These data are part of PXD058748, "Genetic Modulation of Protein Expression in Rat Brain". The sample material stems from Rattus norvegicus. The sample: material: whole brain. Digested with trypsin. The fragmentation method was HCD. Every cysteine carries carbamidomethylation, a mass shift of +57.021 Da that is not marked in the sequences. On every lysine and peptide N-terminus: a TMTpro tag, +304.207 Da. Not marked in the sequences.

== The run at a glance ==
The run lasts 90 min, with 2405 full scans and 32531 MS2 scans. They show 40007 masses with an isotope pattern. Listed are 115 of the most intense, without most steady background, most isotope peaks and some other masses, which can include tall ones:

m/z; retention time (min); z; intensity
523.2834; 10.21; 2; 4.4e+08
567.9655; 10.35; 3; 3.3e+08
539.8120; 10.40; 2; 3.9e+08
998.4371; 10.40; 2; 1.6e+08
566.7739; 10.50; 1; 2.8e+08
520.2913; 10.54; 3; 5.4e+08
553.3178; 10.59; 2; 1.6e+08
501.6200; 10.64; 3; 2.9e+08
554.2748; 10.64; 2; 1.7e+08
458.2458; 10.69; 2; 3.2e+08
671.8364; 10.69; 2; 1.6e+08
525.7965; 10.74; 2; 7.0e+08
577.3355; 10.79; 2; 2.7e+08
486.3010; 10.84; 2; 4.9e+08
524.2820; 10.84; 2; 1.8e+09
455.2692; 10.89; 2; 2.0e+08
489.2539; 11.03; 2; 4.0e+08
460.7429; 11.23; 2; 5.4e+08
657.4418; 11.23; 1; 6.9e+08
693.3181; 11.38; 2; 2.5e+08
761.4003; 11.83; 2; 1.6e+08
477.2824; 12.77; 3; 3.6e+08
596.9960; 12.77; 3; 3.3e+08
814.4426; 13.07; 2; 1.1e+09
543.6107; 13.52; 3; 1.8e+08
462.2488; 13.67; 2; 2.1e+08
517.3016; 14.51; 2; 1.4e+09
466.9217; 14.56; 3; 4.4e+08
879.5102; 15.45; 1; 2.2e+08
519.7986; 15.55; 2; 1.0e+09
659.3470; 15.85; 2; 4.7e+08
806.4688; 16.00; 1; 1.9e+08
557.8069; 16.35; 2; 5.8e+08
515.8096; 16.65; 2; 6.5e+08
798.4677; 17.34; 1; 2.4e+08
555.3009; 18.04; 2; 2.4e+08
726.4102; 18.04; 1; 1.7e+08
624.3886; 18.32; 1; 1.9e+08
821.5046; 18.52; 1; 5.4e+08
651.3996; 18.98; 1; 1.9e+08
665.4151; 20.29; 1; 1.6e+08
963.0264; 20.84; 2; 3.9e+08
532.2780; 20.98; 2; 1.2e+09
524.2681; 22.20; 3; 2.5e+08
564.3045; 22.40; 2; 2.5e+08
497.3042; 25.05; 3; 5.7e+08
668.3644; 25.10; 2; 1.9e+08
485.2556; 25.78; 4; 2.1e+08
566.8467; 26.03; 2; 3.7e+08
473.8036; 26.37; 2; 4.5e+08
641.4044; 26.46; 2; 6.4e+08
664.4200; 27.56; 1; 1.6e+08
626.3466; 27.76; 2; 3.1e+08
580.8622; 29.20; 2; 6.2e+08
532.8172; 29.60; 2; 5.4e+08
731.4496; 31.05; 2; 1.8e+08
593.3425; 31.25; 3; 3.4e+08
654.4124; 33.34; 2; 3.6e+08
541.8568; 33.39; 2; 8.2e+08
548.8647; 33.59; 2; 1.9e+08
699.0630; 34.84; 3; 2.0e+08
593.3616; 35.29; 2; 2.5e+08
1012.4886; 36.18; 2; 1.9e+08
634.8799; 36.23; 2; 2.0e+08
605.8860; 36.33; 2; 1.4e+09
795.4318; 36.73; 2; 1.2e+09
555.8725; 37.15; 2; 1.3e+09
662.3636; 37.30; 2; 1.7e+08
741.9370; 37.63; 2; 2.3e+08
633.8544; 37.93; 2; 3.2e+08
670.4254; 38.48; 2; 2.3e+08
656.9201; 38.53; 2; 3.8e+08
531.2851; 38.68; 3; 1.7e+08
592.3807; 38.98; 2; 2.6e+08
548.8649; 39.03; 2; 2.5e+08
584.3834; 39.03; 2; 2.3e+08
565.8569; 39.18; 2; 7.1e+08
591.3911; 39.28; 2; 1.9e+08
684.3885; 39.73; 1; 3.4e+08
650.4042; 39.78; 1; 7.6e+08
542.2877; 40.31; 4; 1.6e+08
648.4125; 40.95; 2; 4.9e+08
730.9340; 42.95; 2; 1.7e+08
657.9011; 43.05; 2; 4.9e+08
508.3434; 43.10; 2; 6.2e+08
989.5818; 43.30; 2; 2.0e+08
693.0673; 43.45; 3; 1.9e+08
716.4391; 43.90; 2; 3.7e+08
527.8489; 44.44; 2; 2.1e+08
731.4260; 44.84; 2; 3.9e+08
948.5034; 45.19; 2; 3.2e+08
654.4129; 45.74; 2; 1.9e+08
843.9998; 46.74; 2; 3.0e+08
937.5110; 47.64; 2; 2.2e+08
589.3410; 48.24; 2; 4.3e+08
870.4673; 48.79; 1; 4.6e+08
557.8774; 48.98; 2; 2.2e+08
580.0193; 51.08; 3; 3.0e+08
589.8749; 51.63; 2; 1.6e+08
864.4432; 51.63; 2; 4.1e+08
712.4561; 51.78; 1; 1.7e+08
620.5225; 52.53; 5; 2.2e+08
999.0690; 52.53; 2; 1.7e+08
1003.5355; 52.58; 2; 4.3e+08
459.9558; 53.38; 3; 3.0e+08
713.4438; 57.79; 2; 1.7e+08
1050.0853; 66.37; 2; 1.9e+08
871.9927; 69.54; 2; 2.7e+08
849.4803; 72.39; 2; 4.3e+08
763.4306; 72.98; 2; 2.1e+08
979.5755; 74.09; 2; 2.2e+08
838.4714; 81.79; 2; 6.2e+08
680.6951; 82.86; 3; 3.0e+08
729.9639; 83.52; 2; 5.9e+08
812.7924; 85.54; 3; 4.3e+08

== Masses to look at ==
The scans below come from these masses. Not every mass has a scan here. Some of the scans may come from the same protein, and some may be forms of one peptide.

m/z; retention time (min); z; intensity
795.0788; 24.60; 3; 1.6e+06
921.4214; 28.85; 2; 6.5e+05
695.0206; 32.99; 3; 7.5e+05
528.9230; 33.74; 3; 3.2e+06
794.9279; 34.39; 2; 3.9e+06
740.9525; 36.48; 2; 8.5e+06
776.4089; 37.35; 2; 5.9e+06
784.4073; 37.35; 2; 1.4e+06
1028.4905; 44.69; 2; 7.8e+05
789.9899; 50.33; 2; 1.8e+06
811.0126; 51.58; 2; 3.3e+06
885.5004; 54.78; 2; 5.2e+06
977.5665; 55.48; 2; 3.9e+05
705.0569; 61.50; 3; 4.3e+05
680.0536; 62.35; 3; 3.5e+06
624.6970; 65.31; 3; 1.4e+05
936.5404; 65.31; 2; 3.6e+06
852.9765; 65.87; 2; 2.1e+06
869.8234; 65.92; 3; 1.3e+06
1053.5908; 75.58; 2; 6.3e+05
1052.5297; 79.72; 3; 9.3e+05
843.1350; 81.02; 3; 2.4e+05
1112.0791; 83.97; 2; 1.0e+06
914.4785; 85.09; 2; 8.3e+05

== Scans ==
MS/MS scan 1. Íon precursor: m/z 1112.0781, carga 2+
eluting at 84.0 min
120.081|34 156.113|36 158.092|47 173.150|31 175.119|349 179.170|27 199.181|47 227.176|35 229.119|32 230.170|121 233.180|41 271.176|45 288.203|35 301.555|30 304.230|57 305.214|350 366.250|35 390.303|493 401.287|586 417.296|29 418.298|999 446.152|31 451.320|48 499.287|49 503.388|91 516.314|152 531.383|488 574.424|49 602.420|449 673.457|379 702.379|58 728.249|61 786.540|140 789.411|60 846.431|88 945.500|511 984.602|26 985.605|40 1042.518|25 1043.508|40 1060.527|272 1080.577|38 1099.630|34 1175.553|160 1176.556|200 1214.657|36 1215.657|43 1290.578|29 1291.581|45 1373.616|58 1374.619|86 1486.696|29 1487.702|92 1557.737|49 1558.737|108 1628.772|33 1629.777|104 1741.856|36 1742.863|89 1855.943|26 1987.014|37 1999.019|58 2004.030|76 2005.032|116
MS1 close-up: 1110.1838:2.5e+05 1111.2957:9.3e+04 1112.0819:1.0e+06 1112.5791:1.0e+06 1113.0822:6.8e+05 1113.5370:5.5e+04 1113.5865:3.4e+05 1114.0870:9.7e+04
Ranked matches:
1) LLAALM(+15.99)DDDVGSGEDLLR (confident)
Source protein: Talin 2 (Tln2, D3ZA84)
Fragment assignments: y1-17 = 158.092 | y1 = 175.119 | internal LL-28 = 199.181 | internal LL = 227.176 | internal DL = 229.119 | y2-17 = 271.176 | y2 = 288.203 | cleaved tag = 305.214 | a1 = 390.303 | y3 = 401.287 | b1 = 418.298 | y4-17 = 499.287 | a2 = 503.388 | y4 = 516.314 | b2 = 531.383 | a3 = 574.424 | b3 = 602.420 | b4 = 673.457 | y6 = 702.379 | b5 = 786.540 | y7 = 789.411 | y8 = 846.431 | y9 = 945.500 | b7-64 = 984.602 | y10-18 = 1042.518 | y10-17 = 1043.508 | y10 = 1060.527 | b8-64 = 1099.630 | y11 = 1175.553 | y11 isotope = 1176.556 | b9-64 = 1214.657 | b9-64 isotope = 1215.657 | y12 = 1290.578 | y12 isotope = 1291.581 | y13-64 = 1373.616 | y13-64 isotope = 1374.619 | y14-64 = 1486.696 | y15-64 = 1557.737 | y16-64 = 1628.772 | y17-64 = 1741.856

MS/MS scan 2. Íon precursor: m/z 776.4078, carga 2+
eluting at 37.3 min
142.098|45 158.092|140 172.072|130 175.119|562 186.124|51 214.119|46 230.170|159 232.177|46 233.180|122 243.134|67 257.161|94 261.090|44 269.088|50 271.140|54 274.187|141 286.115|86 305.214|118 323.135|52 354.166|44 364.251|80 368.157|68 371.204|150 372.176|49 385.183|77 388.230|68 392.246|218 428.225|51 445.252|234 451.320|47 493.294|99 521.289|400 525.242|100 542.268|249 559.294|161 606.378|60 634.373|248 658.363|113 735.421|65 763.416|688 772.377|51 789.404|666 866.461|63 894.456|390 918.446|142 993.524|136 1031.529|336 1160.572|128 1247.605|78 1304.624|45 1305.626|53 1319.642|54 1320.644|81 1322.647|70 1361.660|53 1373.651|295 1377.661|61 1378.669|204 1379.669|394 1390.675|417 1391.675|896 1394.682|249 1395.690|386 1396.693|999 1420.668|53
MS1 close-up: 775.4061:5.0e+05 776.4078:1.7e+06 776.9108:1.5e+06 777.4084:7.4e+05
Ranked matches:
1) SELEMVNGNVR (confident)
Source protein: Target of myb1 homolog (Chicken), isoform CRA_a (Tom1, A6JY95)
Fragment assignments: y1-17 = 158.092 | internal NG = 172.072 | y1 = 175.119 | internal VN-28 = 186.124 | internal VN = 214.119 | internal EL = 243.134 | y2-17 = 257.161 | internal EM = 261.090 | internal VNG = 271.140 | y2 = 274.187 | internal NGN = 286.115 | cleaved tag = 305.214 | internal ELE-18 = 354.166 | a1 = 364.251 | y3-17 = 371.204 | internal ELE = 372.176 | internal VNGN = 385.183 | y3 = 388.230 | b1 = 392.246 | y4-17 = 428.225 | y4 = 445.252 | a2 = 493.294 | b2 = 521.289 | y5-17 = 542.268 | y5 = 559.294 | a3 = 606.378 | b3 = 634.373 | y6 = 658.363 | a4 = 735.421 | b4 = 763.416 | y7-17 = 772.377 | y7 = 789.404 | a5 = 866.461 | b5 = 894.456 | y8 = 918.446 | b6 = 993.524 | y9 = 1031.529 | y10 = 1160.572

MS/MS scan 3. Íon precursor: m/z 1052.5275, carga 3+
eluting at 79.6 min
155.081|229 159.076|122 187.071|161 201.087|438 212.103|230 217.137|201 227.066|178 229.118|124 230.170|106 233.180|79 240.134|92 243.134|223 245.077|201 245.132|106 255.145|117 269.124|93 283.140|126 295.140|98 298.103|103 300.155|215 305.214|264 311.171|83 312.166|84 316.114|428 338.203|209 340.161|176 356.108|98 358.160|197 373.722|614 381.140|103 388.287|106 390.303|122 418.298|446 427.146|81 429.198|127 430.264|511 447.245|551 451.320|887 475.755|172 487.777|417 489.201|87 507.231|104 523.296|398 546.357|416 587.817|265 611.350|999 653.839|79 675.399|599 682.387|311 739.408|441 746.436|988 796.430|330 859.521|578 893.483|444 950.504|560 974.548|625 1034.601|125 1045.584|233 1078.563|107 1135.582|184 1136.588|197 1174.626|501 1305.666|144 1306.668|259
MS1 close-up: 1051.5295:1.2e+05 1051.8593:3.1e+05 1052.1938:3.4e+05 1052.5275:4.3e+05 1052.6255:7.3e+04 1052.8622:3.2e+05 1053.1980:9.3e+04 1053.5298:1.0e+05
Ranked matches: no peptide assigned

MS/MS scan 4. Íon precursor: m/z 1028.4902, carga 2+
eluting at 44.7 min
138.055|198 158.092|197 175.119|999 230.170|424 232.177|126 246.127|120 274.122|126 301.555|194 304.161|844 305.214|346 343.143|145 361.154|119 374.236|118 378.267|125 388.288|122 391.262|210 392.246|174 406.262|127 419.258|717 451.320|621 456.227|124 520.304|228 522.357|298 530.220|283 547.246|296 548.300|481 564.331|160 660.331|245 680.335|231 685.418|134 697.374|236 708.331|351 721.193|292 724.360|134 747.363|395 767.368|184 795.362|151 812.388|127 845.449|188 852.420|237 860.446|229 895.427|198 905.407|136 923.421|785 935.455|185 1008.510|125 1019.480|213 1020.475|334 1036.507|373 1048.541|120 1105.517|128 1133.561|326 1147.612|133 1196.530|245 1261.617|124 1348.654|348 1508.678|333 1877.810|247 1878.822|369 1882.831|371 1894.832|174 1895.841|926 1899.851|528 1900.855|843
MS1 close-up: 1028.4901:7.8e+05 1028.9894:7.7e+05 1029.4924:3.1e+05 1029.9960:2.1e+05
Ranked matches:
1) NECSQLCLSLNEER (confident)
Source protein: Leucine zipper protein 1 (Luzp1, Q9ESV1)
Fragment assignments: y1-17 = 158.092 | y1 = 175.119 | internal LC-28 = 246.127 | internal LC = 274.122 | y2 = 304.161 | cleaved tag = 305.214 | internal CLS-18 = 343.143 | internal CLS = 361.154 | a1 = 391.262 | b1 = 419.258 | a2 = 520.304 | y4-17 = 530.220 | y4 = 547.246 | b2 = 548.300 | y5 = 660.331 | a3 = 680.335 | b3 = 708.331 | y6 = 747.363 | a4 = 767.368 | b4 = 795.362 | y7 = 860.446 | a5 = 895.427 | b5-18 = 905.407 | b5 = 923.421 | a6 = 1008.510 | p-18(2+) = 1019.480 | y8 = 1020.475 | b6 = 1036.507 | y9 = 1133.561 | b7 = 1196.530 | y10 = 1261.617 | y11 = 1348.654 | y12 = 1508.678

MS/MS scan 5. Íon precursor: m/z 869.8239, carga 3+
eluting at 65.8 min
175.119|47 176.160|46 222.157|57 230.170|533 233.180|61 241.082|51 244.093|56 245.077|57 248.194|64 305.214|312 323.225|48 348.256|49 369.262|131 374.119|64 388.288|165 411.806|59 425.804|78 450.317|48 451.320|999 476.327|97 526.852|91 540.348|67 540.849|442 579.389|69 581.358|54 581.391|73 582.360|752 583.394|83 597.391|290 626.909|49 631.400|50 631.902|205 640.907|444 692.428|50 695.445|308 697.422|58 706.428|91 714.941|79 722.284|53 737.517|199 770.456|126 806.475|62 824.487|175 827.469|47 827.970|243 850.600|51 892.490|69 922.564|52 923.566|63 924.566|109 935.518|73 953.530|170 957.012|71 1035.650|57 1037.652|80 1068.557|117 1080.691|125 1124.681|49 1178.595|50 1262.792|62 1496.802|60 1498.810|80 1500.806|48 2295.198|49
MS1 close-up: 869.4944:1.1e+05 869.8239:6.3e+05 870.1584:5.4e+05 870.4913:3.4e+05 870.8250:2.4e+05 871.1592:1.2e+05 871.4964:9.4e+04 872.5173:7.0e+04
Ranked matches:
1) KLTELSMQDEELMK (confident)
Source protein: Mitochondrial import inner membrane translocase subunit Tim10 (Timm10, P62074)
Fragment assignments: internal QD = 244.093 | internal DE = 245.077 | cleaved tag = 305.214 | b1(2+) = 369.262 | internal DEE = 374.119 | b2(2+) = 425.804 | y1 = 451.320 | b3(2+) = 476.327 | b4(2+) = 540.849 | y2 = 582.360 | b5(2+) = 597.391 | b6-18(2+) = 631.902 | b6(2+) = 640.907 | y3 = 695.445 | b7-18(2+) = 697.422 | b7(2+) = 706.428 | b1 = 737.517 | b8(2+) = 770.456 | y4-18 = 806.475 | y4 = 824.487 | b9(2+) = 827.970 | b2 = 850.600 | b10(2+) = 892.490 | y5-18 = 935.518 | y5 = 953.530 | b11(2+) = 957.012 | y6 = 1068.557 | b4 = 1080.691 | y7-18 = 1178.595 | b6-18 = 1262.792

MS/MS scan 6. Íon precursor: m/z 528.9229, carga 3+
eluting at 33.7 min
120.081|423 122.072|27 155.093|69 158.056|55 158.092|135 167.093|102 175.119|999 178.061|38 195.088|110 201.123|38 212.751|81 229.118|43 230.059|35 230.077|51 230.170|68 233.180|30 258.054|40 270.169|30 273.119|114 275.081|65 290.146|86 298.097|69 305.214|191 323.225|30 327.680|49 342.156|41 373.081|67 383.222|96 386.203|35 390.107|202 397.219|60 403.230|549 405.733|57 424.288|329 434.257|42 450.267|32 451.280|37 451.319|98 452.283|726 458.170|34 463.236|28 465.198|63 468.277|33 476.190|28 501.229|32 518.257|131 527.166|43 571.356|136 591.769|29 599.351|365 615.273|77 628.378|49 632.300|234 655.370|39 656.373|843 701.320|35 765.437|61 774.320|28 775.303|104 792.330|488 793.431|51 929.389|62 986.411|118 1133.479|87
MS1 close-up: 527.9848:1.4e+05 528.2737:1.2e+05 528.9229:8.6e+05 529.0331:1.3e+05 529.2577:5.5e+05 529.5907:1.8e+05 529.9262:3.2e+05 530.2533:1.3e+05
Ranked matches:
1) FFGHCNDLDR (confident)
Source protein: COX assembly mitochondrial protein (Cmc2, A0A8I6A307)
Fragment assignments: immonium F = 120.081 | y1-17 = 158.092 | internal GH-28 = 167.093 | y1 = 175.119 | internal GH = 195.088 | internal DL-28 = 201.123 | internal DL = 229.118 | internal ND = 230.077 | y2-17 = 273.119 | internal CN = 275.081 | y2 = 290.146 | internal HC = 298.097 | cleaved tag = 305.214 | internal FGH = 342.156 | y3-17 = 386.203 | internal CND = 390.107 | b4(2+) = 397.219 | y3 = 403.230 | a1 = 424.288 | b1 = 452.283 | y7(2+) = 465.198 | y4-17 = 501.229 | y4 = 518.257 | internal HCND = 527.166 | a2 = 571.356 | b7(2+) = 591.769 | b2 = 599.351 | y5-17 = 615.273 | a3 = 628.378 | y5 = 632.300 | b3 = 656.373 | a4 = 765.437 | y6-18 = 774.320 | y6-17 = 775.303 | y6 = 792.330 | b4 = 793.431 | y7 = 929.389 | y8 = 986.411 | y9 = 1133.479

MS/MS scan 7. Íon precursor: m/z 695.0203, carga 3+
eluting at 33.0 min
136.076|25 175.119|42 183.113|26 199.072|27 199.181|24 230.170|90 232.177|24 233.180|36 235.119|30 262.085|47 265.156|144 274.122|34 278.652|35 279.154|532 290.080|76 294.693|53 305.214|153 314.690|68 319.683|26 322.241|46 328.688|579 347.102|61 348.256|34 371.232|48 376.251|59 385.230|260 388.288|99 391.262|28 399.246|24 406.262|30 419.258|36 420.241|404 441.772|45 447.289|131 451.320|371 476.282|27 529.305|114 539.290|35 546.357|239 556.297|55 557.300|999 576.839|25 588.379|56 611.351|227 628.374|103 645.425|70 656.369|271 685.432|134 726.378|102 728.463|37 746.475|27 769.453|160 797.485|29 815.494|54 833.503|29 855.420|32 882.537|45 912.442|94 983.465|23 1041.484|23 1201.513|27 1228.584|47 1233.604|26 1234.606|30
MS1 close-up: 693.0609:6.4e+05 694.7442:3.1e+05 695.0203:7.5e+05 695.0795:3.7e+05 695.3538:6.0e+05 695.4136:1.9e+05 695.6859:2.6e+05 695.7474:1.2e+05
Ranked matches:
1) DHVLLCEGEDCK (confident)
Source protein: Jupiter microtubule associated homolog 2 (Jpt2, Q5BK20)
Fragment assignments: internal CE-28 = 262.085 | internal LC = 274.122 | b2(2+) = 279.154 | internal CE = 290.080 | cleaved tag = 305.214 | b3-18(2+) = 319.683 | b3(2+) = 328.688 | internal CEG = 347.102 | b4(2+) = 385.230 | b1 = 420.241 | b5(2+) = 441.772 | y1 = 451.320 | a2 = 529.305 | b2-18 = 539.290 | b2 = 557.300 | y2 = 611.351 | a3 = 628.374 | b3 = 656.369 | y3 = 726.378 | b4 = 769.453 | y4 = 855.420 | b5 = 882.537 | y5 = 912.442 | y6 = 1041.484 | y7 = 1201.513
Likely co-fragmented peptide: AAVVTSPPPTTAPHK (3+, m/z 694.74): b2 = 447.289 | b3 = 546.357 | y2 = 588.379 | b4 = 645.425 | y3 = 685.432 | b5 = 746.475 | b6 = 833.503

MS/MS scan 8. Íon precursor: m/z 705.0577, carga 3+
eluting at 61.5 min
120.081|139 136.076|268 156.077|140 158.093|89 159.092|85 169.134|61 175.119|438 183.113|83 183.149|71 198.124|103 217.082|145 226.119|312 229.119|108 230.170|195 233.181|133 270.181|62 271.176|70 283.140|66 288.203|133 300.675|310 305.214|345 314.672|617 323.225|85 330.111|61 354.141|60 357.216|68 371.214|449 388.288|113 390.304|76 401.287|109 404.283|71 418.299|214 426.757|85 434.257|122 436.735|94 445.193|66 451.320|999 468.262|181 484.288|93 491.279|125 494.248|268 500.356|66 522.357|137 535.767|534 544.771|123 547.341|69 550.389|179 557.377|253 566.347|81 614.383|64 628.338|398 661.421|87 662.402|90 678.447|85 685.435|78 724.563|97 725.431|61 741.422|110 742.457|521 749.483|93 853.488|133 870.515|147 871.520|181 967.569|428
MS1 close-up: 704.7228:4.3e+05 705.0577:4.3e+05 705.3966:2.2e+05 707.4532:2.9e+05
Ranked matches:
1) EGHLMDTLYAQVK (confident)
Source protein: Partitioning defective 3 homolog (Pard3, Q9Z340)
Fragment assignments: immonium Y = 136.076 | internal DT = 217.082 | cleaved tag = 305.214 | b3(2+) = 314.672 | b4(2+) = 371.214 | b1 = 434.257 | b5(2+) = 436.735 | y1 = 451.320 | b2 = 491.279 | b6(2+) = 494.248 | b7-18(2+) = 535.767 | b7(2+) = 544.771 | y2 = 550.389 | b3 = 628.338 | y3-17 = 661.421 | y3 = 678.447 | b4 = 741.422 | y4 = 749.483

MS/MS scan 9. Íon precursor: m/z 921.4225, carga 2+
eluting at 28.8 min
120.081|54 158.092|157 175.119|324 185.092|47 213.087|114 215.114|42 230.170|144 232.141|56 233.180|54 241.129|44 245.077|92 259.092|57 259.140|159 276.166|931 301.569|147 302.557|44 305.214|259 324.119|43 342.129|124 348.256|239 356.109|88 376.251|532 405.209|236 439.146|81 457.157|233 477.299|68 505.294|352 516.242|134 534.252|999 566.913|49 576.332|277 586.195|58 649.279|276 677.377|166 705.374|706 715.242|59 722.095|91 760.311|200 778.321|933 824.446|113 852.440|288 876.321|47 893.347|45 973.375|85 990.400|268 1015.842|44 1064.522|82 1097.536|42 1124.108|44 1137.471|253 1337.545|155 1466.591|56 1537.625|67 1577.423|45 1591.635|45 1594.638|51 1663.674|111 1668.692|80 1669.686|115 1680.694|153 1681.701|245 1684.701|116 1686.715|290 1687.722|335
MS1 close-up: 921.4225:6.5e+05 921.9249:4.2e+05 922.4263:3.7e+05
Ranked matches:
1) AEAEFPDEDEETR (confident)
Source protein: RNA-binding protein 33 (Rbm33, D3ZTA8)
Fragment assignments: immonium F = 120.081 | y1-17 = 158.092 | y1 = 175.119 | internal PD-28 = 185.092 | internal PD = 213.087 | internal DE = 245.077 | internal EE = 259.092 | y2-17 = 259.140 | y2 = 276.166 | cleaved tag = 305.214 | internal PDE-18 = 324.119 | internal PDE = 342.129 | a1 = 348.256 | b1 = 376.251 | y3 = 405.209 | internal PDED = 457.157 | a2 = 477.299 | b2 = 505.294 | y4-18 = 516.242 | y4 = 534.252 | b3 = 576.332 | internal PDEDE = 586.195 | y5 = 649.279 | a4 = 677.377 | b4 = 705.374 | internal PDEDEE = 715.242 | y6-18 = 760.311 | y6 = 778.321 | a5 = 824.446 | b5 = 852.440 | y7-17 = 876.321 | y7 = 893.347 | y8-17 = 973.375 | y8 = 990.400 | b7 = 1064.522 | y9 = 1137.471 | y11 = 1337.545 | y12 = 1466.591

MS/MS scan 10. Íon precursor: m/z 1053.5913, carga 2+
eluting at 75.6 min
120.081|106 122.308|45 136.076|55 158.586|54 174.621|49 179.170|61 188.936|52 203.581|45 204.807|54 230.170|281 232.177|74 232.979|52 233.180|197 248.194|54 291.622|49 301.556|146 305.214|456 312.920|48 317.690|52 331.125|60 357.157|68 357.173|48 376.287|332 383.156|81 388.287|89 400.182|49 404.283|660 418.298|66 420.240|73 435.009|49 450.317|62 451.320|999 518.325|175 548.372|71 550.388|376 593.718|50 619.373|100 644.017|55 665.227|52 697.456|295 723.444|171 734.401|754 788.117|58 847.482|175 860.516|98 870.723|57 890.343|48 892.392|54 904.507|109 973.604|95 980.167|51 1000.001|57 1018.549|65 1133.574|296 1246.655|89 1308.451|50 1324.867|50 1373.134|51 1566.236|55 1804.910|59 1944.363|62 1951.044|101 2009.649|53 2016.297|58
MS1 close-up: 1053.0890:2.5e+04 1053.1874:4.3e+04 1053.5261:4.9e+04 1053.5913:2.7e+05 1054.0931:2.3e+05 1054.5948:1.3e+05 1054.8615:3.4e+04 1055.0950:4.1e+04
Ranked matches:
1) VNTDLGNDLYFVK (confident)
Source protein: RNA polymerase-associated protein LEO1 (Leo1, Q641X2)
Fragment assignments: immonium F = 120.081 | immonium Y = 136.076 | cleaved tag = 305.214 | internal NTD = 331.125 | a1 = 376.287 | internal DLGN = 400.182 | b1 = 404.283 | y1 = 451.320 | b2 = 518.325 | y2 = 550.388 | b3 = 619.373 | y3 = 697.456 | b4 = 734.401 | b5 = 847.482 | y4 = 860.516 | b6 = 904.507 | y5 = 973.604 | b7 = 1018.549 | b8 = 1133.574 | b9 = 1246.655

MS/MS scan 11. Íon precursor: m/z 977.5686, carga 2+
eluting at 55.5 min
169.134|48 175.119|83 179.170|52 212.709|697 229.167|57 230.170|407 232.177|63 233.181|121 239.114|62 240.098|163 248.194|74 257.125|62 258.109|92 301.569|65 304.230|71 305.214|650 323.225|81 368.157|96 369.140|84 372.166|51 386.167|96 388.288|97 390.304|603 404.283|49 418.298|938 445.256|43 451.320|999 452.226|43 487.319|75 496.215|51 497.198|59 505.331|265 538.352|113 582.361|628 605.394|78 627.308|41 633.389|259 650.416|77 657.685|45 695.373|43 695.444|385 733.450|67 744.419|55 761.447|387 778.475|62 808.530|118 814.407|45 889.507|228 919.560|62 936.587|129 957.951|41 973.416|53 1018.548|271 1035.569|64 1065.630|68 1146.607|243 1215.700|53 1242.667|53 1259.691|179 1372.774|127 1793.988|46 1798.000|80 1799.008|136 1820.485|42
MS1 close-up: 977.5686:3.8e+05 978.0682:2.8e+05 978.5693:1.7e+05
Ranked matches:
1) ISQQQEQLLMK (confident)
Source protein: Calmodulin-regulated spectrin-associated protein 1 (Camsap1, D3Z8E6)
Fragment assignments: internal QE-18 = 240.098 | internal QQ = 257.125 | internal QE = 258.109 | cleaved tag = 305.214 | internal QQE-18 = 368.157 | internal QQE = 386.167 | a1 = 390.304 | b1 = 418.298 | y1 = 451.320 | b2-18 = 487.319 | b2 = 505.331 | y2 = 582.361 | a3 = 605.394 | b3 = 633.389 | y3 = 695.444 | a4 = 733.450 | b4-17 = 744.419 | b4 = 761.447 | y4 = 808.530 | b5 = 889.507 | y5-17 = 919.560 | y5 = 936.587 | b6 = 1018.548 | y6 = 1065.630 | b7 = 1146.607 | b8-17 = 1242.667 | b8 = 1259.691 | b9 = 1372.774

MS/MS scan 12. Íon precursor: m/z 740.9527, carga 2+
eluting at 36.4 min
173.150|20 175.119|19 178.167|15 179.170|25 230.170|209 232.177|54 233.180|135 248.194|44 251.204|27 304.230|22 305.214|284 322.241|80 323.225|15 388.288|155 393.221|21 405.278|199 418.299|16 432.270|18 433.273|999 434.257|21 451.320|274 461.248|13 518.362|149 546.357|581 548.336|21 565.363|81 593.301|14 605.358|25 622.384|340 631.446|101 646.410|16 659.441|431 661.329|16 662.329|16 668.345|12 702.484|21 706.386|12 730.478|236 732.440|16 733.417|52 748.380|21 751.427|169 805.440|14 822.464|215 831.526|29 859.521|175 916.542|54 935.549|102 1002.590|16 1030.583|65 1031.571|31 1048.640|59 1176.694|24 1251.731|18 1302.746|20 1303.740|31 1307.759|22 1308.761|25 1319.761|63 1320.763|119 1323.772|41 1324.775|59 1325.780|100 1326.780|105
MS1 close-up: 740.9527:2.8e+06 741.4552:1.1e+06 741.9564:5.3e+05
Ranked matches:
1) QLLAEGNK (confident)
Source protein: Phosphoglucomutase 2 (Pgm2, F7FLB2)
Fragment assignments: cleaved tag = 305.214 | a1 = 405.278 | b1 = 433.273 | y1 = 451.320 | a2 = 518.362 | b2 = 546.357 | y2-17 = 548.336 | y2 = 565.363 | y3-17 = 605.358 | y3 = 622.384 | a3 = 631.446 | b3 = 659.441 | a4 = 702.484 | b4 = 730.478 | p-17(2+) = 732.440 | y4-18 = 733.417 | y4 = 751.427 | y5-17 = 805.440 | y5 = 822.464 | a5 = 831.526 | b5 = 859.521 | b6 = 916.542 | y6 = 935.549 | a7 = 1002.590 | b7 = 1030.583 | y7 = 1048.640

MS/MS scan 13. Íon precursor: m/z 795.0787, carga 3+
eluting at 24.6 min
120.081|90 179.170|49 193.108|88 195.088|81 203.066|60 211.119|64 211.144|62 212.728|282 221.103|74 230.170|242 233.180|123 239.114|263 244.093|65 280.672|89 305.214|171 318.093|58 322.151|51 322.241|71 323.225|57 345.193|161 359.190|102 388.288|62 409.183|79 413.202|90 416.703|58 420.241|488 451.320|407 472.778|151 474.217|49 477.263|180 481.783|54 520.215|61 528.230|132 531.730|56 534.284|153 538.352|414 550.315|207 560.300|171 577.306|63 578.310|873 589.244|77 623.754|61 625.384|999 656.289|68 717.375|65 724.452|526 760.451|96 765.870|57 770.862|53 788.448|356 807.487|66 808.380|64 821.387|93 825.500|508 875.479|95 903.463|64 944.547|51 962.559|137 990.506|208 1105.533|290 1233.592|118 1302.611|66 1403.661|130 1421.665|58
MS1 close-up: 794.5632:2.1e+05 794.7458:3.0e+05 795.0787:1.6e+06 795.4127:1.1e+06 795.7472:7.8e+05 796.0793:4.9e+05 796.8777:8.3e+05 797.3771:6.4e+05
Ranked matches:
1) DGTPLSDDQSTHTVSSK (confident)
Source protein: Inactive tyrosine-protein kinase 7 (Ptk7, A0A8I6ALM9)
Fragment assignments: internal SD = 203.066 | internal TH-28 = 211.119 | internal PL = 211.144 | internal TH-18 = 221.103 | internal TH = 239.114 | internal DQ = 244.093 | cleaved tag = 305.214 | internal SDD = 318.093 | internal PLSD = 413.202 | b1 = 420.241 | y1 = 451.320 | y6-18(2+) = 472.778 | b2 = 477.263 | y6(2+) = 481.783 | internal PLSDD = 528.230 | y2 = 538.352 | a3 = 550.315 | b3-18 = 560.300 | b3 = 578.310 | y3 = 625.384 | internal PLSDDQ = 656.289 | y4 = 724.452 | a5 = 760.451 | b12-18(2+) = 770.862 | b5 = 788.448 | y5-18 = 807.487 | b13-18(2+) = 821.387 | y5 = 825.500 | b6 = 875.479 | y14(2+) = 903.463 | y6-18 = 944.547 | y6 = 962.559 | b7 = 990.506 | b8 = 1105.533 | b9 = 1233.592 | b10-18 = 1302.611 | b11-18 = 1403.661 | b11 = 1421.665

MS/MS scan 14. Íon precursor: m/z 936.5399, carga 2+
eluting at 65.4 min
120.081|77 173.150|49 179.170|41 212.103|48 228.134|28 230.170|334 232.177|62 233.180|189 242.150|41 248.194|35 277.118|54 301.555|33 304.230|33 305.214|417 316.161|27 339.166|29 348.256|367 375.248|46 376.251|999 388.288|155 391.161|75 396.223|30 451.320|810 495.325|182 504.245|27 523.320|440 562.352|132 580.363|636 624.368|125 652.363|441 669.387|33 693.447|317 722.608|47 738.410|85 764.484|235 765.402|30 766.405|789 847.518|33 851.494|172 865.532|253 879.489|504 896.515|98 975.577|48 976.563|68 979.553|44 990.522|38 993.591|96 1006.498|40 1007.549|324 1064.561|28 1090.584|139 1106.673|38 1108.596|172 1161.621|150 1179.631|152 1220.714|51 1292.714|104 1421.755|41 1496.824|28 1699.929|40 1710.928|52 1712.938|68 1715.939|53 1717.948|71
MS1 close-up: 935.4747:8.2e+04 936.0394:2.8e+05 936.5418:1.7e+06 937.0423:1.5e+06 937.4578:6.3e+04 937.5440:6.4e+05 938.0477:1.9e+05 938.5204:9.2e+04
Ranked matches:
1) AFENLQTAIEK (confident)
Source protein: Protein associated with LIN7 2, MAGUK p55 family member (Pals2, B5DFE0)
Fragment assignments: immonium F = 120.081 | internal NL = 228.134 | internal LQ = 242.150 | internal FE = 277.118 | cleaved tag = 305.214 | a1 = 348.256 | b1 = 376.251 | internal FEN = 391.161 | y1 = 451.320 | a2 = 495.325 | internal FENL = 504.245 | b2 = 523.320 | y2-18 = 562.352 | y2 = 580.363 | a3 = 624.368 | b3 = 652.363 | y3 = 693.447 | a4 = 738.410 | y4 = 764.484 | b4 = 766.405 | y5-18 = 847.518 | a5 = 851.494 | y5 = 865.532 | b5 = 879.489 | y6-18 = 975.577 | y6-17 = 976.563 | a6 = 979.553 | b6-17 = 990.522 | y6 = 993.591 | b6 = 1007.549 | b7-18 = 1090.584 | y7 = 1106.673 | b7 = 1108.596 | b8-18 = 1161.621 | b8 = 1179.631 | y8 = 1220.714 | b9 = 1292.714 | b10 = 1421.755 | y10 = 1496.824

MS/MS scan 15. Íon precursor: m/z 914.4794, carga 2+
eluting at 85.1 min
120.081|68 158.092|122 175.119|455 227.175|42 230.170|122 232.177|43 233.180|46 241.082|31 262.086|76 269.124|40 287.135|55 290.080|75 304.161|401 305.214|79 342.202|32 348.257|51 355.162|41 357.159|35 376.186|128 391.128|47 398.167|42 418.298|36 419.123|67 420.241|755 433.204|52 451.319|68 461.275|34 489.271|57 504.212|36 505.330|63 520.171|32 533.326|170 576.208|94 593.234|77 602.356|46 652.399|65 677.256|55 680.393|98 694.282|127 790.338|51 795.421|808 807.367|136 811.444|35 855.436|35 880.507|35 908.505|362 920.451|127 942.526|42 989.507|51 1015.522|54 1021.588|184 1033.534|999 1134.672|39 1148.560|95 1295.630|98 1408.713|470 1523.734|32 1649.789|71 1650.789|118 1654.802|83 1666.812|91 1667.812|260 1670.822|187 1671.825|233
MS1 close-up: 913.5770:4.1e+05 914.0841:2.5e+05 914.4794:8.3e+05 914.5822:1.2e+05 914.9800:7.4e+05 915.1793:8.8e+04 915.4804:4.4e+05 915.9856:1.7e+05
Ranked matches:
1) DLFDLILTCEER (confident)
Source protein: RNA polymerase II subunit A C-terminal domain phosphatase SSU72 (Ssu72, Q4KLK9)
Fragment assignments: immonium F = 120.081 | y1-17 = 158.092 | y1 = 175.119 | internal LI = 227.175 | internal TC = 262.086 | y2-17 = 287.135 | internal CE = 290.080 | y2 = 304.161 | cleaved tag = 305.214 | internal DLI = 342.202 | internal LFD = 376.186 | internal TCE = 391.128 | internal CEE = 419.123 | b1 = 420.241 | y3 = 433.204 | internal LFDL = 489.271 | internal LTCE = 504.212 | a2 = 505.330 | internal TCEE = 520.171 | b2 = 533.326 | y4-17 = 576.208 | y4 = 593.234 | a3 = 652.399 | y5-17 = 677.256 | b3 = 680.393 | y5 = 694.282 | y6-17 = 790.338 | b4 = 795.421 | y6 = 807.367 | a5 = 880.507 | b5 = 908.505 | y7 = 920.451 | y8-18 = 1015.522 | b6 = 1021.588 | y8 = 1033.534 | b7 = 1134.672 | y9 = 1148.560 | y10 = 1295.630 | y11 = 1408.713

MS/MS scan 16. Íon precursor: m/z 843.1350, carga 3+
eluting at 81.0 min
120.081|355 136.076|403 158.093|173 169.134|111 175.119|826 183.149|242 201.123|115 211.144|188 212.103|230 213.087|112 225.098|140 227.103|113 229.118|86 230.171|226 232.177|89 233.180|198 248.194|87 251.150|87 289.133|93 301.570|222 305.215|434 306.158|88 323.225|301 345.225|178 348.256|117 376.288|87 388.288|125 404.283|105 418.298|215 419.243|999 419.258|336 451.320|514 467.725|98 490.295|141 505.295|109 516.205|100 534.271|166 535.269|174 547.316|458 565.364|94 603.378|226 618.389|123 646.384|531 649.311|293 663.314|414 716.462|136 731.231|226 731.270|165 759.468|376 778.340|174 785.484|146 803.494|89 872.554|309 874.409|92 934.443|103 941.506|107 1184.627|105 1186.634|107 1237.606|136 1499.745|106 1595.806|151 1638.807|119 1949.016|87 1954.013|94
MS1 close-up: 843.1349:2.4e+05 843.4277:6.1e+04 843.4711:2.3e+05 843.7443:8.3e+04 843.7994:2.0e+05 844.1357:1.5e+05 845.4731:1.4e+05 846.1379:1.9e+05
Ranked matches:
1) NQVIIPLVLSPDRDEDLMR (confident)
Source protein: Mediator of RNA polymerase II transcription subunit 8 (Med8, A0A8I6AU03)
Fragment assignments: y1-17 = 158.093 | y1 = 175.119 | internal IP-28 = 183.149 | internal LS = 201.123 | internal IP = 211.144 | internal PD = 213.087 | internal DL = 229.118 | y2-17 = 289.133 | cleaved tag = 305.215 | y2 = 306.158 | y3 = 419.243 | b1 = 419.258 | y7(2+) = 467.725 | internal DRDE = 516.205 | y4 = 534.271 | b2 = 547.316 | a3 = 618.389 | b3 = 646.384 | y5 = 663.314 | b4 = 759.468 | y6 = 778.340 | b5 = 872.554 | y7 = 934.443 | y16(2+) = 941.506 | y14-17 = 1638.807

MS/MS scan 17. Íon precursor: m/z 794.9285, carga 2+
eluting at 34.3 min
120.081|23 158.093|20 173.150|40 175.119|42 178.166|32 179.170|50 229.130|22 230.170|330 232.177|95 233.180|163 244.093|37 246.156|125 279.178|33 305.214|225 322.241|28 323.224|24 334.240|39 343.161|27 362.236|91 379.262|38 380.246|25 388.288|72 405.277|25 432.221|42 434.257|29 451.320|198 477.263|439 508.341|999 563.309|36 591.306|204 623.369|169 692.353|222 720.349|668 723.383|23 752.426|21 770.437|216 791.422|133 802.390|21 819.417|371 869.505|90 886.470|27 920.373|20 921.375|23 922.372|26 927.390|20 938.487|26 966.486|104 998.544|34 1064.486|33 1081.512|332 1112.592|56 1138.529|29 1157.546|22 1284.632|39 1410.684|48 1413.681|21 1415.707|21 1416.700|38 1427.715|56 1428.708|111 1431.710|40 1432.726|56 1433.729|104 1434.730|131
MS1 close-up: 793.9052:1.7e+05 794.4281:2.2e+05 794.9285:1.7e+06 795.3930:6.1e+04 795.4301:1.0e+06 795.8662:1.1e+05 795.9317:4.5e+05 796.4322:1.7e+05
Ranked matches:
1) GDNEVFDGK (confident)
Source protein: Ankyrin 3 (Ank3, A0ABK0M8U1)
Fragment assignments: immonium F = 120.081 | internal NE = 244.093 | cleaved tag = 305.214 | a1 = 334.240 | internal NEV = 343.161 | b1 = 362.236 | y1 = 451.320 | b2 = 477.263 | y2 = 508.341 | a3 = 563.309 | b3 = 591.306 | y3 = 623.369 | a4 = 692.353 | b4 = 720.349 | y4-18 = 752.426 | y4 = 770.437 | a5 = 791.422 | b5-17 = 802.390 | b5 = 819.417 | y5 = 869.505 | a6 = 938.487 | b6 = 966.486 | y6 = 998.544 | b7-17 = 1064.486 | b7 = 1081.512 | y7 = 1112.592 | b8 = 1138.529

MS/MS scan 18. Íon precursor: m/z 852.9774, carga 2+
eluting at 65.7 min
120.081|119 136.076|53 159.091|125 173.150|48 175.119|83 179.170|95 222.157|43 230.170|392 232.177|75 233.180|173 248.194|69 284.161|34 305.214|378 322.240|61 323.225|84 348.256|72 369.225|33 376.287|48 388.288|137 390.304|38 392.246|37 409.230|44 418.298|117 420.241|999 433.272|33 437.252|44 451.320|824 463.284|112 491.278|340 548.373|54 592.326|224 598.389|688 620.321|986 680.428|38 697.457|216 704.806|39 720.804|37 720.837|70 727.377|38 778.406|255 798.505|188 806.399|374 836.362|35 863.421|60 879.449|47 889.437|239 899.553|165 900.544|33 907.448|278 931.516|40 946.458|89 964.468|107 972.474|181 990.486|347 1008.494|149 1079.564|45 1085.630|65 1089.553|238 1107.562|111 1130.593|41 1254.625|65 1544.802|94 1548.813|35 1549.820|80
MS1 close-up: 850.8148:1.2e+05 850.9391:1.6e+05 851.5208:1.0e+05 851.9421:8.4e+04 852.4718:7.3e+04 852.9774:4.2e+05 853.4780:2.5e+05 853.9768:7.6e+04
Ranked matches:
1) DAEWTTVFK (confident)
Source protein: Splicing regulator ARVCF (Arvcf, B4F7F3)
Fragment assignments: immonium F = 120.081 | immonium W = 159.091 | cleaved tag = 305.214 | a1 = 392.246 | b1 = 420.241 | y1 = 451.320 | a2 = 463.284 | b2 = 491.278 | a3 = 592.326 | y2 = 598.389 | b3 = 620.321 | y3-17 = 680.428 | y3 = 697.457 | a4 = 778.406 | y4 = 798.505 | b4 = 806.399 | a5 = 879.449 | b5-18 = 889.437 | y5 = 899.553 | b5 = 907.448 | b6-18 = 990.486 | b6 = 1008.494 | a7 = 1079.564 | y6 = 1085.630 | b7-18 = 1089.553 | b7 = 1107.562 | b8 = 1254.625

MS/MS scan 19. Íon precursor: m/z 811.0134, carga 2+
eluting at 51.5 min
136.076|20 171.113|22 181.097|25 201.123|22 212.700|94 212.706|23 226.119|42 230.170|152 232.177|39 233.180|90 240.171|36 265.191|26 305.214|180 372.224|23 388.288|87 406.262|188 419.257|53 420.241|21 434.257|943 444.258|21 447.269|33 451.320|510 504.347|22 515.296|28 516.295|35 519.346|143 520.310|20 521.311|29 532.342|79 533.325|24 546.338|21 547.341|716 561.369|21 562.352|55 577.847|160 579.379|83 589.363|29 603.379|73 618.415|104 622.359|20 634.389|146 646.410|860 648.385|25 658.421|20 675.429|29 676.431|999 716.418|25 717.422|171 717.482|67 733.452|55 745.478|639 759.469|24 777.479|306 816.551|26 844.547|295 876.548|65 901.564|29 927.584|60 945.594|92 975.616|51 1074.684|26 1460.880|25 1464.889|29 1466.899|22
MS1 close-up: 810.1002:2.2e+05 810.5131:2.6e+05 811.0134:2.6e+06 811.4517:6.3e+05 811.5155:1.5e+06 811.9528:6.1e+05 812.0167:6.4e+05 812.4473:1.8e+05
Ranked matches:
1) EIVVVTPQK (confident)
Source protein: Nuclear pore membrane glycoprotein 210 (Nup210, P11654)
Fragment assignments: internal VT = 201.123 | internal PQ = 226.119 | cleaved tag = 305.214 | a1 = 406.262 | b1 = 434.257 | y1 = 451.320 | a2 = 519.346 | b2 = 547.341 | y2-18 = 561.369 | y2-17 = 562.352 | y2 = 579.379 | a3 = 618.415 | b3 = 646.410 | y3-18 = 658.421 | y3 = 676.431 | a4 = 717.482 | b4 = 745.478 | y4-18 = 759.469 | y4 = 777.479 | a5 = 816.551 | b5 = 844.547 | y5 = 876.548 | b6-18 = 927.584 | b6 = 945.594 | y6 = 975.616 | y7 = 1074.684

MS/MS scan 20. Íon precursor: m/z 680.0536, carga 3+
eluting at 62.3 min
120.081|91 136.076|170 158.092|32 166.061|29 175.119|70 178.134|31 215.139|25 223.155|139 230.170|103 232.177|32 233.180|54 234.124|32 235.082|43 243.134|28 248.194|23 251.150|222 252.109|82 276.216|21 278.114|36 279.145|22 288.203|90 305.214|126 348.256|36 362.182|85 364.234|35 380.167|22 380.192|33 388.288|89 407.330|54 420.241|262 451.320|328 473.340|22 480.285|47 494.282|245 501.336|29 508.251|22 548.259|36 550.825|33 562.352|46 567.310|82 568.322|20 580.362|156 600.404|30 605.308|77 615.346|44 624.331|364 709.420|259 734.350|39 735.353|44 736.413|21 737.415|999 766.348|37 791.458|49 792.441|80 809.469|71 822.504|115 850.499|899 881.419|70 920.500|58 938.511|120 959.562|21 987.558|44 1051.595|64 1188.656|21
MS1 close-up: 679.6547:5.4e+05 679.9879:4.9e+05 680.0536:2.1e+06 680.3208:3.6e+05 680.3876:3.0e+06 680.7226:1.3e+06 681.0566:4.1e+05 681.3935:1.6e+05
Ranked matches:
1) DFGLLHLEQTEK (confident)
Source protein: RING-type E3 ubiquitin transferase (Dzip3, D4A1V8)
Fragment assignments: immonium F = 120.081 | internal LE-28 = 215.139 | internal LH-28 = 223.155 | internal LE = 243.134 | internal LH = 251.150 | cleaved tag = 305.214 | internal HLE-18 = 362.182 | internal LLH = 364.234 | internal HLE = 380.192 | b1 = 420.241 | y1 = 451.320 | b6(2+) = 494.282 | internal HLEQ = 508.251 | b7(2+) = 550.825 | y2-18 = 562.352 | b2 = 567.310 | y2 = 580.362 | b8(2+) = 615.346 | b3 = 624.331 | a4 = 709.420 | b4 = 737.415 | y4-18 = 791.458 | y4-17 = 792.441 | y4 = 809.469 | a5 = 822.504 | b5 = 850.499 | y5-18 = 920.500 | y5 = 938.511 | a6 = 959.562 | b6 = 987.558 | y6 = 1051.595 | y7 = 1188.656

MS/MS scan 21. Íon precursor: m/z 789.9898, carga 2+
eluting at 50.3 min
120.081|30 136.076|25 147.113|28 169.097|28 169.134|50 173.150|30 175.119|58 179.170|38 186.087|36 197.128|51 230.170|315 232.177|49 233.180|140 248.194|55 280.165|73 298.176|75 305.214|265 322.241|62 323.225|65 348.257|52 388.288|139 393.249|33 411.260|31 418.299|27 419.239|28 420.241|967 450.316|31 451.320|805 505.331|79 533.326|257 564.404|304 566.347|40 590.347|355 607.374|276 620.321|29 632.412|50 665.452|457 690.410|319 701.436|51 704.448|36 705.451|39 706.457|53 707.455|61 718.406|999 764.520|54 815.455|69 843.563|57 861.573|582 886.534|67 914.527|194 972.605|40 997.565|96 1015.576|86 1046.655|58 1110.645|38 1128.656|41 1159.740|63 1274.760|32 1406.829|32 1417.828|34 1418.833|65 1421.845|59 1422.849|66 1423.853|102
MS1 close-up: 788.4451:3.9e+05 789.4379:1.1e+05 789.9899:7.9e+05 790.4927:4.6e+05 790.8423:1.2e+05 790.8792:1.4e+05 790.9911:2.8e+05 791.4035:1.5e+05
Ranked matches:
1) DLGQPVTLK (confident)
Source protein: Hormone-sensitive lipase (Lipe, P15304)
Fragment assignments: internal PV-28 = 169.134 | internal GQ = 186.087 | internal PV = 197.128 | internal PVT-18 = 280.165 | internal PVT = 298.176 | cleaved tag = 305.214 | internal PVTL = 411.260 | b1 = 420.241 | y1 = 451.320 | a2 = 505.331 | b2 = 533.326 | y2 = 564.404 | b3 = 590.347 | y3 = 665.452 | a4 = 690.410 | b4 = 718.406 | y4 = 764.520 | b5 = 815.455 | y5-18 = 843.563 | y5 = 861.573 | a6 = 886.534 | b6 = 914.527 | y6-17 = 972.605 | b7-18 = 997.565 | b7 = 1015.576 | y7 = 1046.655 | b8-18 = 1110.645 | b8 = 1128.656 | y8 = 1159.740

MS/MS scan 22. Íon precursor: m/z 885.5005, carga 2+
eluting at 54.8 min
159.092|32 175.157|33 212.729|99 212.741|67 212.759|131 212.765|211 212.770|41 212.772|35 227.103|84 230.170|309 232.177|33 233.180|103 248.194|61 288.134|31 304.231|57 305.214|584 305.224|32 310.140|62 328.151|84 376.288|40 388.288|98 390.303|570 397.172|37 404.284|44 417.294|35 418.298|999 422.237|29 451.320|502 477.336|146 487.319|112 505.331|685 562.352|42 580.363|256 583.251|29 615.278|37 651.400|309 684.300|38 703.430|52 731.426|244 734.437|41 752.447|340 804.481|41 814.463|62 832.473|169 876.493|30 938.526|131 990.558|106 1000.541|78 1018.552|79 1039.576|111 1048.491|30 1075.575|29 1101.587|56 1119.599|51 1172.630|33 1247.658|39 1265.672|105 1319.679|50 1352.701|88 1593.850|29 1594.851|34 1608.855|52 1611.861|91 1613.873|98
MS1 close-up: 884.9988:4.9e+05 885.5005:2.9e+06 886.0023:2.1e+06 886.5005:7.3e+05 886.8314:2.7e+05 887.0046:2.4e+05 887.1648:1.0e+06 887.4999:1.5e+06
Ranked matches:
1) LSPETWTAEK (confident)
Source protein: NADH dehydrogenase [ubiquinone] 1 alpha subcomplex assembly factor 4 (Ndufaf4, Q9NQR8)
Fragment assignments: immonium W = 159.092 | internal PE = 227.103 | internal TW = 288.134 | cleaved tag = 305.214 | internal PET-18 = 310.140 | internal PET = 328.151 | a1 = 390.303 | b1 = 418.298 | y1 = 451.320 | a2 = 477.336 | b2-18 = 487.319 | b2 = 505.331 | y2-18 = 562.352 | y2 = 580.363 | internal PETWT = 615.278 | y3 = 651.400 | a4 = 703.430 | b4 = 731.426 | y4-18 = 734.437 | y4 = 752.447 | a5 = 804.481 | b5-18 = 814.463 | b5 = 832.473 | p-18(2+) = 876.493 | y5 = 938.526 | a6 = 990.558 | b6-18 = 1000.541 | b6 = 1018.552 | y6 = 1039.576 | b7-18 = 1101.587 | b7 = 1119.599 | b8-18 = 1172.630 | y8-18 = 1247.658 | y8 = 1265.672 | b9 = 1319.679 | y9 = 1352.701

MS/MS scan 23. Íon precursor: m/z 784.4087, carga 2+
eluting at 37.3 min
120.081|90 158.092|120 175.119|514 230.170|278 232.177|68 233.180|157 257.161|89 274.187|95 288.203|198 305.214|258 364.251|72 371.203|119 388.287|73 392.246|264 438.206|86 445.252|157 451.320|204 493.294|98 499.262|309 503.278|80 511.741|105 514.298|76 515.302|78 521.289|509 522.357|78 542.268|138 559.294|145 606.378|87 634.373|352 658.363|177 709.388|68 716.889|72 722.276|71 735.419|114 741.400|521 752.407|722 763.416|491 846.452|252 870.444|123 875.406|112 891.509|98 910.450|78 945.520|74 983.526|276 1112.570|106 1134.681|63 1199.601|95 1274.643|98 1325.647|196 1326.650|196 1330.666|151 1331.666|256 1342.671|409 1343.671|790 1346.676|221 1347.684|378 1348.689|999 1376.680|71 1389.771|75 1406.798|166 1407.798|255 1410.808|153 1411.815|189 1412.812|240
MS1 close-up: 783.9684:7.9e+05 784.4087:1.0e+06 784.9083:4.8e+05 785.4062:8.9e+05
Against scan 2, this peptide measures about 16.00 Da heavier. Recurring here: scan 2's b2, b3, b4, y1, y2, y4, y5 and y6. Moved by the same mass: scan 2's b5 to 910.450.
Ranked matches:
1) SELEM(+15.99)VNGNVR (confident)
Source protein: Target of myb1 homolog (Chicken), isoform CRA_a (Tom1, A6JY95)
Fragment assignments: y1-17 = 158.092 | y1 = 175.119 | y2-17 = 257.161 | y2 = 274.187 | cleaved tag = 305.214 | a1 = 364.251 | y3-17 = 371.203 | b1 = 392.246 | y4 = 445.252 | a2 = 493.294 | b2-18 = 503.278 | b2 = 521.289 | y5-17 = 542.268 | y5 = 559.294 | a3 = 606.378 | b3 = 634.373 | y6 = 658.363 | a4 = 735.419 | y7-64 = 741.400 | p-64(2+) = 752.407 | b4 = 763.416 | b5-64 = 846.452 | y8-64 = 870.444 | b5 = 910.450 | b6-64 = 945.520 | y9-64 = 983.526 | y10-64 = 1112.570 | b10-17 = 1376.680

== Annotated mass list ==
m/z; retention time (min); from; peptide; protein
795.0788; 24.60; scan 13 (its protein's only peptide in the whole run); DGTPLSDDQSTHTVSSK; Ptk7 (rests on one peptide)
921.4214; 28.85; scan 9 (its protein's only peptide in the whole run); AEAEFPDEDEETR; Rbm33 (rests on one peptide)
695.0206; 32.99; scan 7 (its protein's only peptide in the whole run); DHVLLCEGEDCK; Jpt2 (rests on one peptide)
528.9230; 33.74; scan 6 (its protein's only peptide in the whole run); FFGHCNDLDR; Cmc2 (rests on one peptide)
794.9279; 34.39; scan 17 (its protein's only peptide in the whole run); GDNEVFDGK; Ank3 (rests on one peptide)
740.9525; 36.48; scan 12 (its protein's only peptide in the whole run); QLLAEGNK; Pgm2 (rests on one peptide)
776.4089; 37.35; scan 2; SELEMVNGNVR; Tom1
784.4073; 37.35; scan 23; SELEM(+15.99)VNGNVR; Tom1
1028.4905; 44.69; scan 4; NECSQLCLSLNEER; Luzp1
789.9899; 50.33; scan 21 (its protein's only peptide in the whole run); DLGQPVTLK; Lipe (rests on one peptide)
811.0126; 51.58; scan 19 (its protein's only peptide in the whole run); EIVVVTPQK; Nup210 (rests on one peptide)
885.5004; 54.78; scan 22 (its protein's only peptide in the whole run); LSPETWTAEK; Ndufaf4 (rests on one peptide)
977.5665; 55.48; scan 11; ISQQQEQLLMK; Camsap1
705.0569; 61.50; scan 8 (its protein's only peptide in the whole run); EGHLMDTLYAQVK; Pard3 (rests on one peptide)
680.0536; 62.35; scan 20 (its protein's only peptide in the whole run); DFGLLHLEQTEK; Dzip3 (rests on one peptide)
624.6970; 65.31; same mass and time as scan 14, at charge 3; AFENLQTAIEK; Pals2
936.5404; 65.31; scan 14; AFENLQTAIEK; Pals2
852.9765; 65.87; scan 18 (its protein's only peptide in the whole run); DAEWTTVFK; Arvcf (rests on one peptide)
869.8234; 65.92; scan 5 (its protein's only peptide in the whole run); KLTELSMQDEELMK; Timm10 (rests on one peptide)
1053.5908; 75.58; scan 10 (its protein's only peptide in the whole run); VNTDLGNDLYFVK; Leo1 (rests on one peptide)
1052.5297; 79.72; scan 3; unassigned; -
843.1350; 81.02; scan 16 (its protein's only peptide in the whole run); NQVIIPLVLSPDRDEDLMR; Med8 (rests on one peptide)
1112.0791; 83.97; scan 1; LLAALM(+15.99)DDDVGSGEDLLR; Tln2
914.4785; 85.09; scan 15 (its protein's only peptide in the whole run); DLFDLILTCEER; Ssu72 (rests on one peptide)